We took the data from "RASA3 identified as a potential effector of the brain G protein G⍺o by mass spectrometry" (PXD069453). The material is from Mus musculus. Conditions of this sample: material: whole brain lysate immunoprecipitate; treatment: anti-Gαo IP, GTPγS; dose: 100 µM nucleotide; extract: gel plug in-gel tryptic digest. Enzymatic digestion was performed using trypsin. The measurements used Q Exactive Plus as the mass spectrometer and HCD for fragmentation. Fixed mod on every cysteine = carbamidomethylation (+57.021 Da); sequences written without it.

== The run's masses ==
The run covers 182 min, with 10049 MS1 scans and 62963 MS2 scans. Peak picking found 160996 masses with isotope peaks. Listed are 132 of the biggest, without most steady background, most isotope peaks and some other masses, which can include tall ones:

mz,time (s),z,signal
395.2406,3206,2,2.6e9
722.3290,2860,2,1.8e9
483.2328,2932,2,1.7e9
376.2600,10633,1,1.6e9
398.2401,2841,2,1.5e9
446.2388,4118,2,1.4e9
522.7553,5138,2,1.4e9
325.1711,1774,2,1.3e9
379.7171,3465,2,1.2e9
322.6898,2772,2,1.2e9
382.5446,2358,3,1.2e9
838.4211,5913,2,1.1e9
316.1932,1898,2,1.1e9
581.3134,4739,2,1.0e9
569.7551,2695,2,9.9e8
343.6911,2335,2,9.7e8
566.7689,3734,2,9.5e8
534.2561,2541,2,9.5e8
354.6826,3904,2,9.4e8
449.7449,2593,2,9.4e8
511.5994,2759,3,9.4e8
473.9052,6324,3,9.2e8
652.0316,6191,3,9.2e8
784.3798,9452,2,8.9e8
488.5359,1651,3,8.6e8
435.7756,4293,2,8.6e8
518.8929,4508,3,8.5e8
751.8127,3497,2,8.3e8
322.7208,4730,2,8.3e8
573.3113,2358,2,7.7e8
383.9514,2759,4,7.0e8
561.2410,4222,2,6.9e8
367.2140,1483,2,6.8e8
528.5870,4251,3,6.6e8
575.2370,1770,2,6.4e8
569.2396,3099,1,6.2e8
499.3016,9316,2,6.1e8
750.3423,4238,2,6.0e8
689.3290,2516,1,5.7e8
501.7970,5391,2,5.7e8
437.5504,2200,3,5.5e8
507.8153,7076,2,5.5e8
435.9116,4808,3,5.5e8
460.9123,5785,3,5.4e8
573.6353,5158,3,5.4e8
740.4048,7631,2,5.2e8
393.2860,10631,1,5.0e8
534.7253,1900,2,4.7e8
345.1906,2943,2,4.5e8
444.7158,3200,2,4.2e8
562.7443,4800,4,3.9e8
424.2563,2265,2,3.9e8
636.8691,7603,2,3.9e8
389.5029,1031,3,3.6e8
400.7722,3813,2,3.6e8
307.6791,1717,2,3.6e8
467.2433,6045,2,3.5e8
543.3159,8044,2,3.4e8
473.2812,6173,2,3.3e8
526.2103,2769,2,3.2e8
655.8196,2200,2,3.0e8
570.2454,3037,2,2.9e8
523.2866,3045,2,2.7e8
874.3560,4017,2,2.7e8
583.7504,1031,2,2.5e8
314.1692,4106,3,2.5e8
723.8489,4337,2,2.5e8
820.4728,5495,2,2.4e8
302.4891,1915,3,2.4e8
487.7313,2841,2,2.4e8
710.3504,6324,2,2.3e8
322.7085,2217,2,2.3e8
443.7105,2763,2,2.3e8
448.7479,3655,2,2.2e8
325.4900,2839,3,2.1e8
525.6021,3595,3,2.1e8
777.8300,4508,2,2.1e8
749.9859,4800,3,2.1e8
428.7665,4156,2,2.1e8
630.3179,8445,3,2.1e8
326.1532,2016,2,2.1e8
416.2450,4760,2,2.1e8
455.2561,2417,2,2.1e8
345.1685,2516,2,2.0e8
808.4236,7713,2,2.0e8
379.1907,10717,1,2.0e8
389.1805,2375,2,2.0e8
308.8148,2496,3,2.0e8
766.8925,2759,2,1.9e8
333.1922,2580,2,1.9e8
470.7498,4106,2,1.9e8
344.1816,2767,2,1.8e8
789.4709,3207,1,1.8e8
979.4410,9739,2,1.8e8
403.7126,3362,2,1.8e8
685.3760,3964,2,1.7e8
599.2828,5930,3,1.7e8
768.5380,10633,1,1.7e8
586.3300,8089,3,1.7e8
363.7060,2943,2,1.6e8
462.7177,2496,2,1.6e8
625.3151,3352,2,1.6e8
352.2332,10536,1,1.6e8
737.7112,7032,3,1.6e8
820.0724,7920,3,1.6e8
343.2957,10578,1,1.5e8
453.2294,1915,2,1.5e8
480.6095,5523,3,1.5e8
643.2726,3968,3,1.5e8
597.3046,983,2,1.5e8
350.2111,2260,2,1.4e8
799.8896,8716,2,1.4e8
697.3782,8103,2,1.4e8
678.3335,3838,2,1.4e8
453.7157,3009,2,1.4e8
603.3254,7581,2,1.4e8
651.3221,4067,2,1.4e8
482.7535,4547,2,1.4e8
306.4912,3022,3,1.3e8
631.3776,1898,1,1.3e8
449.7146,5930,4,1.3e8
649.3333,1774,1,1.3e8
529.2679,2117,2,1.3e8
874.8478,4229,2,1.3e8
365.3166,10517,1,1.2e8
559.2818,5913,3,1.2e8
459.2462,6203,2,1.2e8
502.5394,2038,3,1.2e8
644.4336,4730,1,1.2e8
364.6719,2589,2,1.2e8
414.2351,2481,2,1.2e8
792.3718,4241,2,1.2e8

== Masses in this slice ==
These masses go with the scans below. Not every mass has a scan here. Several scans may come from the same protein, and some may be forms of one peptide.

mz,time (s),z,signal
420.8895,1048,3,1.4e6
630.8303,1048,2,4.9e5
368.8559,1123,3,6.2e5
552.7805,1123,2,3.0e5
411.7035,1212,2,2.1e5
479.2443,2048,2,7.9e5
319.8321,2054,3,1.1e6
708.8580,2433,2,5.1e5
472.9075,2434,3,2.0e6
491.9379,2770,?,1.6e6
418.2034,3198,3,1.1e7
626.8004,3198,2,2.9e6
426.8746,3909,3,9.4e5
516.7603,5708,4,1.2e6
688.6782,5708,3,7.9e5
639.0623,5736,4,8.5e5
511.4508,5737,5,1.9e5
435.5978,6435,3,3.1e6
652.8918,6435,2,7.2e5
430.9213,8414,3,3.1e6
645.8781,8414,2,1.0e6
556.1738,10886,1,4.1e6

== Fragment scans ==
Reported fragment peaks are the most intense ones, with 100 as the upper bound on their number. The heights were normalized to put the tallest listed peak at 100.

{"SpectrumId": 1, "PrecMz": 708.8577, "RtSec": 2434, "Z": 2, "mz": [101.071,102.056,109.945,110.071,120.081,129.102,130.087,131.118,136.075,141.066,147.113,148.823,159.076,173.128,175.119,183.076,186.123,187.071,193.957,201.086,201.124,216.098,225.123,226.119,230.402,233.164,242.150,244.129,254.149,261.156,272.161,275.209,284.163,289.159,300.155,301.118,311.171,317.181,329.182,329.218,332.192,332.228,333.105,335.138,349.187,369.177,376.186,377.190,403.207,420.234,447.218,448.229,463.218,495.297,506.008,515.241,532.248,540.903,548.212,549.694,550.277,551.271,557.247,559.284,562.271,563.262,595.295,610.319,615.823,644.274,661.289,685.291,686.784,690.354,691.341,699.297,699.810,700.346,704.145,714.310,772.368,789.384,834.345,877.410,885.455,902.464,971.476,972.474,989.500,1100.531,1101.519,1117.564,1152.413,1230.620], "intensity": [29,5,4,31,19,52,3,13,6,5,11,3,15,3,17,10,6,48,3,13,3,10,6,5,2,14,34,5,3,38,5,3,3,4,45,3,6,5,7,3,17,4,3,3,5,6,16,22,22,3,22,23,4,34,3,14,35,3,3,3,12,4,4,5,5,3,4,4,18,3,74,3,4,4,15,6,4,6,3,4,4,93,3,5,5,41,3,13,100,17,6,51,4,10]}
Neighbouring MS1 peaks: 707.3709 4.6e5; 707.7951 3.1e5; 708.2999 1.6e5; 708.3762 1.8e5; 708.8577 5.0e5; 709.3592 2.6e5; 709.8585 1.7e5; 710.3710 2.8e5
Peaks accounted for:
- Q immonium, 101.071
- E immonium, 102.056
- a2, 159.076
- internal SL-CO, 173.128
- y1, 175.119
- b2, 187.071
- internal SL, 201.124
- internal QS, 216.098
- internal IQ, 242.150
- a3, 272.161
- y2, 289.159
- b3, 300.155
- internal IQS-H2O, 311.171
- internal IQS, 329.182
- internal SLK, 329.218
- y3, 403.207
- b5, 515.241
- y4, 532.248
- y9-H2O++, 550.277
- y9++, 559.284
- b6-H2O, 610.319
- y10++, 615.823
- y5, 661.289
- p-NH3++, 700.346
- y6-NH3, 772.368
- y6, 789.384
- b8, 885.455
- y7, 902.464
- y8-H2O, 971.476
- y8-NH3, 972.474
- y8, 989.500
- y9-NH3, 1100.531
- y9, 1117.564
Match: GEIQSLKEENNR [99%]
Source protein: Unconventional myosin-Va (Myo5a, Q99104)

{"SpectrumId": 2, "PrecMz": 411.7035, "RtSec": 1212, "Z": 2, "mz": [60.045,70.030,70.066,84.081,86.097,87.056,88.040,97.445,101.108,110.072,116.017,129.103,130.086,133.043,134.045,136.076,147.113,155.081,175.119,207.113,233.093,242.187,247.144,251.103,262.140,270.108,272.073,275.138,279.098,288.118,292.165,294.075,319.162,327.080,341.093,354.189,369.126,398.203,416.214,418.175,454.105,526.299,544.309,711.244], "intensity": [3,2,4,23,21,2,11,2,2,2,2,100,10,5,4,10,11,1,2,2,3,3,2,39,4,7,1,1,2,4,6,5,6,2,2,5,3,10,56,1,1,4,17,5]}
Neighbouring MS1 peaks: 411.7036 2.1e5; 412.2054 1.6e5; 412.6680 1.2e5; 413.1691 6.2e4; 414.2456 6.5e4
Peaks accounted for:
- P immonium, 70.066
- K-NH3 immonium, 84.081
- a1, 88.040
- K immonium, 101.108
- y1-H2O, 129.103
- y1-NH3, 130.086
- Y immonium, 136.076
- y1, 147.113
- internal PG, 155.081
- a2, 251.103
- y2, 262.140
- internal PGD, 270.108
- b2, 279.098
- internal YK, 292.165
- y3, 319.162
- y6++, 354.189
- y4-H2O, 398.203
- y4, 416.214
- y5-H2O, 526.299
- y5, 544.309
Match: DYKPGDK [99%]
Source protein: Unconventional myosin-Va (Myo5a, Q99104)

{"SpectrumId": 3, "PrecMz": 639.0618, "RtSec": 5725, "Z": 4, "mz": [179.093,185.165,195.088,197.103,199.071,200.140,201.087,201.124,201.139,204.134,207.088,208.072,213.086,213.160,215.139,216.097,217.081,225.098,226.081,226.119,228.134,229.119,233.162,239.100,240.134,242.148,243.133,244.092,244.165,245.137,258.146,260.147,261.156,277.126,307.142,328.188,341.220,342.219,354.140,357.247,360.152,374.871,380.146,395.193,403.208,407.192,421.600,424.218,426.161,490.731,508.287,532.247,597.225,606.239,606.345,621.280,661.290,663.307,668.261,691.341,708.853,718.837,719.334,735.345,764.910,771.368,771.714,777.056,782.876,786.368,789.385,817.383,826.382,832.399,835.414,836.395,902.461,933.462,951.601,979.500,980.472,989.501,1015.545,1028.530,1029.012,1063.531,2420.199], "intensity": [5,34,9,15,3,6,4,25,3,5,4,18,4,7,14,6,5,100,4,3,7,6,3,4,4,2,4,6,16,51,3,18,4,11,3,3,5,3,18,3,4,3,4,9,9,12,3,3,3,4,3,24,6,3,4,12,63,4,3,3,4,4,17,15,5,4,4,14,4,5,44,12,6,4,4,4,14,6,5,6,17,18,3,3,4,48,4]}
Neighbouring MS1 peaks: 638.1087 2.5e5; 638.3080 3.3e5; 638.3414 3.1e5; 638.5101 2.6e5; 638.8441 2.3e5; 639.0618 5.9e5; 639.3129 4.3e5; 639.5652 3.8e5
Against scan 1, the neutral mass is about 1136.52 Da heavier. The peaks in common include scan 1's y3, y4, y5, y6, y7 and y8.
Peaks accounted for:
- a2, 197.103
- internal EA, 201.087
- internal SL, 201.124
- b2-H2O, 207.088
- internal EI-CO, 215.139
- internal QS, 216.097
- b2, 225.098
- b4-NH3++, 226.081
- internal KE-H2O, 240.134
- internal IQ, 242.148
- internal EI, 243.133
- internal EN, 244.092
- internal KE, 258.146
- b3, 354.140
- y6++, 395.193
- y3, 403.208
- b8-NH3++, 426.161
- y4, 532.247
- b5, 597.225
- y5, 661.290
- b6, 668.261
- y12++, 708.853
- b13++, 718.837
- y6-H2O, 771.368
- y20+++, 777.056
- b14++, 782.876
- y6, 789.385
- b15-H2O++, 817.383
- b15++, 826.382
- y7, 902.461
- y8, 989.501
Match: SHENEAEALRGEIQSLKEENNR [99%]
Source protein: Unconventional myosin-Va (Myo5a, Q99104)

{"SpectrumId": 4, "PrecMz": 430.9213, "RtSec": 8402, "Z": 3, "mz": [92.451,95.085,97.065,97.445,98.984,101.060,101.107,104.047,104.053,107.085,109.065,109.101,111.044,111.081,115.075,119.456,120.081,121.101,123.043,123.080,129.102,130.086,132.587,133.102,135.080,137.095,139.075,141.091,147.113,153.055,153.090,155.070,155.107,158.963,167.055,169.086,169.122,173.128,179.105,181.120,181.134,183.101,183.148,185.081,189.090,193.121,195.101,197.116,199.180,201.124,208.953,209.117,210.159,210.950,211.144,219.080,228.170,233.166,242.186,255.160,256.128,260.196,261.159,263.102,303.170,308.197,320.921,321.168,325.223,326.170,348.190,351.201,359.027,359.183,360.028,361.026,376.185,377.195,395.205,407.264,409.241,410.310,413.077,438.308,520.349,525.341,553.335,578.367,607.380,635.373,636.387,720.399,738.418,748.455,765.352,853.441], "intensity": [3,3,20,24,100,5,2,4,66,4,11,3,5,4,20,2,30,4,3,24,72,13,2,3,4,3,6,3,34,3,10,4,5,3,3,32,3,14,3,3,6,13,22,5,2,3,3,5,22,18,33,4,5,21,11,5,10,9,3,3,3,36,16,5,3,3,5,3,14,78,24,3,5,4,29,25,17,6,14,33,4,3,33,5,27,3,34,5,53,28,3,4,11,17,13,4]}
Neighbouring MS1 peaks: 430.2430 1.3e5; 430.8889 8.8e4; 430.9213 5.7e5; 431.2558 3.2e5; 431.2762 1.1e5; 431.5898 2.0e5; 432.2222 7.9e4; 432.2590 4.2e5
Peaks accounted for:
- a1, 101.107
- M immonium, 104.053
- F immonium, 120.081
- y1-H2O, 129.102
- y1-NH3, 130.086
- y1, 147.113
- b2-H2O, 210.159
- b2-NH3, 211.144
- b2, 228.170
- y2-H2O, 242.186
- y2, 260.196
- b3-NH3, 308.197
- b3, 325.223
- internal PLD, 326.170
- internal SLF, 348.190
- y3, 407.264
- a4, 410.310
- b4, 438.308
- y4, 520.349
- a5, 525.341
- b5, 553.335
- y5, 607.380
- y6, 738.418
- y7, 853.441
Match: KVPLDMSLFLK [99%]
Source protein: Unconventional myosin-Va (Myo5a, Q99104)

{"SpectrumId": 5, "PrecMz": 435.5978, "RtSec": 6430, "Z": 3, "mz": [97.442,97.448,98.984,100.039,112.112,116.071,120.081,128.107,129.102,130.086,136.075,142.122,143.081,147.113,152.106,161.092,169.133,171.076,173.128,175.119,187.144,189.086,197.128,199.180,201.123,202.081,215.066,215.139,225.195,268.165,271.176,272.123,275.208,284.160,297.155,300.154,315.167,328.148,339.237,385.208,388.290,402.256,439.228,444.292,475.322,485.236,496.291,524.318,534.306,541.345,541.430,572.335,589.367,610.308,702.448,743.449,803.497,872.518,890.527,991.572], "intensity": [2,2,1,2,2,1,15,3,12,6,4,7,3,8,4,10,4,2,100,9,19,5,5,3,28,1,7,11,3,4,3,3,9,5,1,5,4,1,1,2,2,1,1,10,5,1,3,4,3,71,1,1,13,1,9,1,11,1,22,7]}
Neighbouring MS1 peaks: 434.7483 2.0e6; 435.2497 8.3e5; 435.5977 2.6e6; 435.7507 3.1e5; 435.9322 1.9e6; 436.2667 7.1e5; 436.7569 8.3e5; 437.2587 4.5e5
Peaks accounted for:
- y1-H2O, 129.102
- y1-NH3, 130.086
- y1, 147.113
- internal TS-CO, 161.092
- internal TS-H2O, 171.076
- a2, 173.128
- internal LT-CO, 187.144
- internal TS, 189.086
- internal LT-H2O, 197.128
- b2, 201.123
- internal NS, 202.081
- internal LT, 215.139
- y2, 275.208
- internal INS-H2O, 297.155
- internal INS, 315.167
- y3, 388.290
- y7++, 402.256
- y4, 475.322
- y9++, 496.291
- y5-NH3, 572.335
- y5, 589.367
- y6, 702.448
- y7, 803.497
- y8-H2O, 872.518
- y8, 890.527
- y9, 991.572
Match: SLLTSTINSIKK [99%]
Source protein: Unconventional myosin-Va (Myo5a, Q99104)

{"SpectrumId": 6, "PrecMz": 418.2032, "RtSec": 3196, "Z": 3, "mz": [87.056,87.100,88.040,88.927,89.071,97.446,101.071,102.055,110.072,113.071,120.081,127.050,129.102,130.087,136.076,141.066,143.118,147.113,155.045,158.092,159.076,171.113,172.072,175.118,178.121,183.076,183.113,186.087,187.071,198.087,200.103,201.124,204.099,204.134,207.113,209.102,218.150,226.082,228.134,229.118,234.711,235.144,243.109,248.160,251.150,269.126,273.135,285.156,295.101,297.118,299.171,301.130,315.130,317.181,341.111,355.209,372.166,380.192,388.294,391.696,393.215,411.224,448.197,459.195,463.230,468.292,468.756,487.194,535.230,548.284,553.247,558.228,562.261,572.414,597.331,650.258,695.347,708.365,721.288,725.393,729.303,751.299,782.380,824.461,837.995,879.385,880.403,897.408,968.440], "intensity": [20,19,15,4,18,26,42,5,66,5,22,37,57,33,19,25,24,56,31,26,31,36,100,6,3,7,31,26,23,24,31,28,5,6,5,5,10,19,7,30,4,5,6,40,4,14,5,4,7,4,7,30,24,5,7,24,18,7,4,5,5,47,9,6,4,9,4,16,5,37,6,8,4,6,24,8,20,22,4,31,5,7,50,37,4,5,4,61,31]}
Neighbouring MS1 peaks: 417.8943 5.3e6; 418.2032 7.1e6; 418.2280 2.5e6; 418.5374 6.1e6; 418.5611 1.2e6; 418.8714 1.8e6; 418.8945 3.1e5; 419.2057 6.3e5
Peaks accounted for:
- N immonium, 87.056
- D immonium, 88.040
- H immonium, 110.072
- F immonium, 120.081
- y1-H2O, 129.102
- y1-NH3, 130.087
- Y immonium, 136.076
- a2, 143.118
- y1, 147.113
- b2, 171.113
- internal GNA, 243.109
- y2, 248.160
- b3, 285.156
- internal SFH, 372.166
- y6++, 391.696
- y3-H2O, 393.215
- y3, 411.224
- internal FHY, 448.197
- internal DSFH, 487.194
- internal SFHY, 535.230
- y4, 548.284
- y5, 695.347
- y6, 782.380
- y7-H2O, 879.385
- y7, 897.408
- y8, 968.440
Match: LGNADSFHYTK [99%]
Source protein: Unconventional myosin-Va (Myo5a, Q99104)

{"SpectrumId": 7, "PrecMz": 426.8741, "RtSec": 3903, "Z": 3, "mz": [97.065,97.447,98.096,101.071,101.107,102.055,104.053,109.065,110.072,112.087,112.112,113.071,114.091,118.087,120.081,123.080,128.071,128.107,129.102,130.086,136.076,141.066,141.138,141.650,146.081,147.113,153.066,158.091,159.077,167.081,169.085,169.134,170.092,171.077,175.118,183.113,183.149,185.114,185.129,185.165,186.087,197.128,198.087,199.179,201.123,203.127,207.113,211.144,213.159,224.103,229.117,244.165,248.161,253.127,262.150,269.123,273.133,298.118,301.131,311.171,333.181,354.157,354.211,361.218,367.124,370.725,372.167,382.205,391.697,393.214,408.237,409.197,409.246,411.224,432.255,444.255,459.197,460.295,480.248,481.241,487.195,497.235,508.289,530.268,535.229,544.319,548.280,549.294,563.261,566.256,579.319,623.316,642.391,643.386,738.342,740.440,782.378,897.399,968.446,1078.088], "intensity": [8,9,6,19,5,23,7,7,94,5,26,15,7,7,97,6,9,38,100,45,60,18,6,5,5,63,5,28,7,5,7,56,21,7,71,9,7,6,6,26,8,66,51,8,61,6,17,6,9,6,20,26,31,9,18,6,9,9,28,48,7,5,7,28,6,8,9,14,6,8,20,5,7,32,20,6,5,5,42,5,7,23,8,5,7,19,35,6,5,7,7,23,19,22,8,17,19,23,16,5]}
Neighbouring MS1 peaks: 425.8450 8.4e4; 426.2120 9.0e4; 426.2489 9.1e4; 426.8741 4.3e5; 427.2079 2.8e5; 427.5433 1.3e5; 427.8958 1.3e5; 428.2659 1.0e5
Compared with scan 6, this peptide measures about 26.01 Da heavier. The peaks in common include that scan's y1, y2, y3, y4, y6, y6++, y7 and y8. Shifted by that mass: that scan's b2 to 197.128, b3 to 311.171.
Peaks accounted for:
- K immonium, 101.107
- H immonium, 110.072
- a1, 112.112
- F immonium, 120.081
- y1-H2O, 129.102
- y1-NH3, 130.086
- Y immonium, 136.076
- y1, 147.113
- internal NA-CO, 158.091
- a2, 169.134
- internal NA, 186.087
- b2, 197.128
- y2, 248.161
- internal HY-CO, 273.133
- internal HY, 301.131
- b3, 311.171
- internal SFH-H2O, 354.157
- a4, 354.211
- internal SFH, 372.167
- b4, 382.205
- y6++, 391.697
- y3-H2O, 393.214
- y3, 411.224
- internal DSFH, 487.195
- b5, 497.235
- y4-H2O, 530.268
- internal SFHY, 535.229
- y4, 548.280
- b6-H2O, 566.256
- y6, 782.378
- y7, 897.399
- y8, 968.446
Match: (+26)-LGNADSFHYTK [90%]
Source protein: Unconventional myosin-Va (Myo5a, Q99104)

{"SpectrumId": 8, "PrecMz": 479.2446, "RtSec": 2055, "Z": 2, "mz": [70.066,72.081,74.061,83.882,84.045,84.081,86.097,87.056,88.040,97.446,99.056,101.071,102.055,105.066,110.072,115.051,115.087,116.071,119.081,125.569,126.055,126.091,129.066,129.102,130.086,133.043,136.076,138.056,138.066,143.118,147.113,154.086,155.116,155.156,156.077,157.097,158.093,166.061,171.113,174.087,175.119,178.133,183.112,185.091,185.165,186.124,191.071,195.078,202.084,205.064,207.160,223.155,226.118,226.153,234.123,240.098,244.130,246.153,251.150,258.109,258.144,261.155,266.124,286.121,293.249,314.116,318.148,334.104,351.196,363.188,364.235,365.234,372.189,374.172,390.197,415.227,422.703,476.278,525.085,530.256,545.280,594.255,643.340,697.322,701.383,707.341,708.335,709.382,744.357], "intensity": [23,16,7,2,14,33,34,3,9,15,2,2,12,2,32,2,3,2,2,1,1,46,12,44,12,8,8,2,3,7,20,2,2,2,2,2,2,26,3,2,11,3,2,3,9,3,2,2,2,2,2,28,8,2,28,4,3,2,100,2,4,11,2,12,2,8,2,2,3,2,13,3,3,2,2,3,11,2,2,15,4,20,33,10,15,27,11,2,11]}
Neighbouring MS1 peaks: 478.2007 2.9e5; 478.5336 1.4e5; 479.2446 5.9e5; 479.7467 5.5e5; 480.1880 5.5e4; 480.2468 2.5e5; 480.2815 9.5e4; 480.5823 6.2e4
Peaks accounted for:
- E-H2O immonium, 84.045
- K-NH3 immonium, 84.081
- L/I immonium, 86.097
- N immonium, 87.056
- E immonium, 102.055
- H immonium, 110.072
- y1-H2O, 129.102
- y1-NH3, 130.086
- y1, 147.113
- a2, 223.155
- y2-NH3, 244.130
- b2, 251.150
- y2, 261.155
- internal IGM(ox), 318.148
- b3, 364.235
- y3-H2O, 372.189
- y3, 390.197
- y7++, 422.703
- y5-CH4SO, 530.256
- y5, 594.255
- y6-CH4SO, 643.340
- y6, 707.341
Match: LHIGM(ox)ENK [99%]
Source protein: Unconventional myosin-Va (Myo5a, Q99104)

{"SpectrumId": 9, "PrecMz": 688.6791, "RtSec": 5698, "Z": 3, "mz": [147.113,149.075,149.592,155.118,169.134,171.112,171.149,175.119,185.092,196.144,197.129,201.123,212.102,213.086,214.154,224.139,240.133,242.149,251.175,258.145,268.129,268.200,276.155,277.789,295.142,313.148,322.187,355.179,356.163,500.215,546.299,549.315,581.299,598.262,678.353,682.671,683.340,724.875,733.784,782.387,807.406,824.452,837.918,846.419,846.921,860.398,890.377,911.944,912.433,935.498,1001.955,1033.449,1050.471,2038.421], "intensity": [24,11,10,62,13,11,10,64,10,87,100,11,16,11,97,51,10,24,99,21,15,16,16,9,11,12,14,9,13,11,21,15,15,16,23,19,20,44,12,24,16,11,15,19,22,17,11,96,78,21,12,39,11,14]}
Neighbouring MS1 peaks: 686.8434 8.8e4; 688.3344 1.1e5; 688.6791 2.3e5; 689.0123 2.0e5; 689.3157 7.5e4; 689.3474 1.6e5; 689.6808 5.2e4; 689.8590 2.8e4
Peaks accounted for:
- y1, 175.119
- a2, 214.154
- b2-H2O, 224.139
- internal KE-H2O, 240.133
- b2, 242.149
- internal KE, 258.145
- y2, 322.187
- b3-H2O, 355.179
- b3-NH3, 356.163
- y8++, 546.299
- y4, 549.315
- b5-H2O, 598.262
- y5, 678.353
- p-H2O+++, 682.671
- y11++, 724.875
- y12++, 782.387
- y6, 807.406
- y13-NH3++, 837.918
- y13++, 846.419
- y13++ isotope, 846.921
- y14++, 911.944
- y7, 935.498
Match: QLMQDELDRKEEQVFR [99%]
Source protein: Unconventional myosin-Va (Myo5a, Q99104)

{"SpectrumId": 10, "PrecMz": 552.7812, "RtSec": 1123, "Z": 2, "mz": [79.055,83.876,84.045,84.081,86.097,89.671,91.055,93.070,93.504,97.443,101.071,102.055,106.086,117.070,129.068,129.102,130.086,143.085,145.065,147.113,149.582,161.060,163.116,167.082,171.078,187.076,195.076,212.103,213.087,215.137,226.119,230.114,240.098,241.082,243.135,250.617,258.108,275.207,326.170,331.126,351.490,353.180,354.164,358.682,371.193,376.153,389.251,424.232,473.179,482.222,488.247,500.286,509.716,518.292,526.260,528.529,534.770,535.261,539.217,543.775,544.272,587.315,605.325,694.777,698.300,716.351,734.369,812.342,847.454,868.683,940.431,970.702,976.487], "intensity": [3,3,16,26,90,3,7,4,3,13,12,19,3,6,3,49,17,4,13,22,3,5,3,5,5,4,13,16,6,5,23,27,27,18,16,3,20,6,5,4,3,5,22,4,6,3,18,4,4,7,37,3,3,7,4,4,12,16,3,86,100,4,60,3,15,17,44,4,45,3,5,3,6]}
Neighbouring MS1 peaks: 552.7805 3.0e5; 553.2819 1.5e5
Peaks accounted for:
- E-H2O immonium, 84.045
- K-NH3 immonium, 84.081
- L/I immonium, 86.097
- a1, 101.071
- E immonium, 102.055
- y1-H2O, 129.102
- y1-NH3, 130.086
- y1, 147.113
- internal EL-CO, 215.137
- a2, 230.114
- b2-H2O, 240.098
- b2-NH3, 241.082
- internal EL, 243.135
- b2, 258.108
- y2, 275.207
- internal SEN, 331.126
- b3-H2O, 353.180
- b3-NH3, 354.164
- y6-H2O++, 358.682
- b3, 371.193
- y3, 389.251
- y7++, 424.232
- b4-H2O, 482.222
- y4-H2O, 500.286
- y4, 518.292
- p-H2O++, 543.775
- p-NH3++, 544.272
- y5-H2O, 587.315
- y5, 605.325
- b6-H2O, 698.300
- y6-H2O, 716.351
- y6, 734.369
- b7-H2O, 812.342
- y7, 847.454
- b8-H2O, 940.431
- y8, 976.487
Match: QELESENKK [99%]
Source protein: Unconventional myosin-Va (Myo5a, Q99104) (or a close relative)

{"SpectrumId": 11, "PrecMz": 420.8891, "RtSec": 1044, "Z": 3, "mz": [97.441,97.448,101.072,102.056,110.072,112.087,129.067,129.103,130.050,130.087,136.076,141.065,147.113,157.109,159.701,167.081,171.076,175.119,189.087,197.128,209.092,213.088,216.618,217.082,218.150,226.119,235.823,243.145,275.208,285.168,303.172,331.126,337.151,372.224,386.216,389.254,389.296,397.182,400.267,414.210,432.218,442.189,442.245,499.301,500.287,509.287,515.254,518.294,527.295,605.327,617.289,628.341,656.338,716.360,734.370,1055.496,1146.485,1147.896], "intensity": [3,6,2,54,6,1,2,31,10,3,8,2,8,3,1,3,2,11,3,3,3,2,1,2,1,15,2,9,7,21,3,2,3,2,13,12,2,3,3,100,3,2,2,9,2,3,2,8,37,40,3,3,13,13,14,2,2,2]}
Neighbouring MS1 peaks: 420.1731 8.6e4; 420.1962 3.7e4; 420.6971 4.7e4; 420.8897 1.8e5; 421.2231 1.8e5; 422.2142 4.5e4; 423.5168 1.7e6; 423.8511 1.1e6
Relative to scan 10, the neutral mass is about 156.10 Da heavier. Recurring here: scan 10's y1, y2, y3, y4, y5 and y6. Moved by the same mass: scan 10's b2 to 414.210 (b3 here), b3 to 527.295 (b4 here).
Peaks accounted for:
- Q immonium, 101.072
- E immonium, 102.056
- R-NH3 immonium, 112.087
- y1-H2O, 129.103
- y1-NH3, 130.087
- y1, 147.113
- internal ES-CO, 189.087
- internal ES, 217.082
- internal NK, 243.145
- y2, 275.208
- b2, 285.168
- internal SEN, 331.126
- y3-NH3, 372.224
- a3, 386.216
- y3, 389.254
- b3-NH3, 397.182
- b3, 414.210
- a4, 499.301
- y4-H2O, 500.287
- b4-H2O, 509.287
- y4, 518.294
- b4, 527.295
- y5, 605.327
- a5, 628.341
- b5, 656.338
- y6-H2O, 716.360
- y6, 734.370
Match: RQELESENKK [99%]
Source protein: Unconventional myosin-Va (Myo5a, Q99104) (or a close relative)

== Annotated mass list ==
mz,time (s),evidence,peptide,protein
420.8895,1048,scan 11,RQELESENKK,Myo5a (or a close relative)
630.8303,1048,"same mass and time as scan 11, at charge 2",RQELESENKK,Myo5a (or a close relative)
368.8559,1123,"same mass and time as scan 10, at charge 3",QELESENKK,Myo5a (or a close relative)
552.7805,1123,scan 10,QELESENKK,Myo5a (or a close relative)
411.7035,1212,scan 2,DYKPGDK,Myo5a
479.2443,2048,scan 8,LHIGM(ox)ENK,Myo5a
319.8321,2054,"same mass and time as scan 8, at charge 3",LHIGM(ox)ENK,Myo5a
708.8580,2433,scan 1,GEIQSLKEENNR,Myo5a
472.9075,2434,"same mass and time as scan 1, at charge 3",GEIQSLKEENNR,Myo5a
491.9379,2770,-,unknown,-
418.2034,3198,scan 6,LGNADSFHYTK,Myo5a
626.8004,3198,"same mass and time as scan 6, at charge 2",LGNADSFHYTK,Myo5a
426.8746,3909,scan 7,(+26)-LGNADSFHYTK,Myo5a
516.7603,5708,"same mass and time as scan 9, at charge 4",QLMQDELDRKEEQVFR,Myo5a
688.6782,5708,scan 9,QLMQDELDRKEEQVFR,Myo5a
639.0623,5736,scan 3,SHENEAEALRGEIQSLKEENNR,Myo5a
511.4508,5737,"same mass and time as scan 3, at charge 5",SHENEAEALRGEIQSLKEENNR,Myo5a
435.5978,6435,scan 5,SLLTSTINSIKK,Myo5a
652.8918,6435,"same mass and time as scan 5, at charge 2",SLLTSTINSIKK,Myo5a
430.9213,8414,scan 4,KVPLDMSLFLK,Myo5a
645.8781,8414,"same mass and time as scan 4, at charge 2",KVPLDMSLFLK,Myo5a
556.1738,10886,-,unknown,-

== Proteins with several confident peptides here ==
- Scans 1, 2, 3, 4, 5, 6, 7, 8, 9, 10 and 11: 10 peptides of Unconventional myosin-Va (Myo5a, Q99104). These scans cover residues 30-36, 279-289, 921-928, 1147-1157, 1170-1185, 1208-1217, 1332-1353 and 1529-1540 of its 1853 residues. 2 of the peptides could also come from a close relative.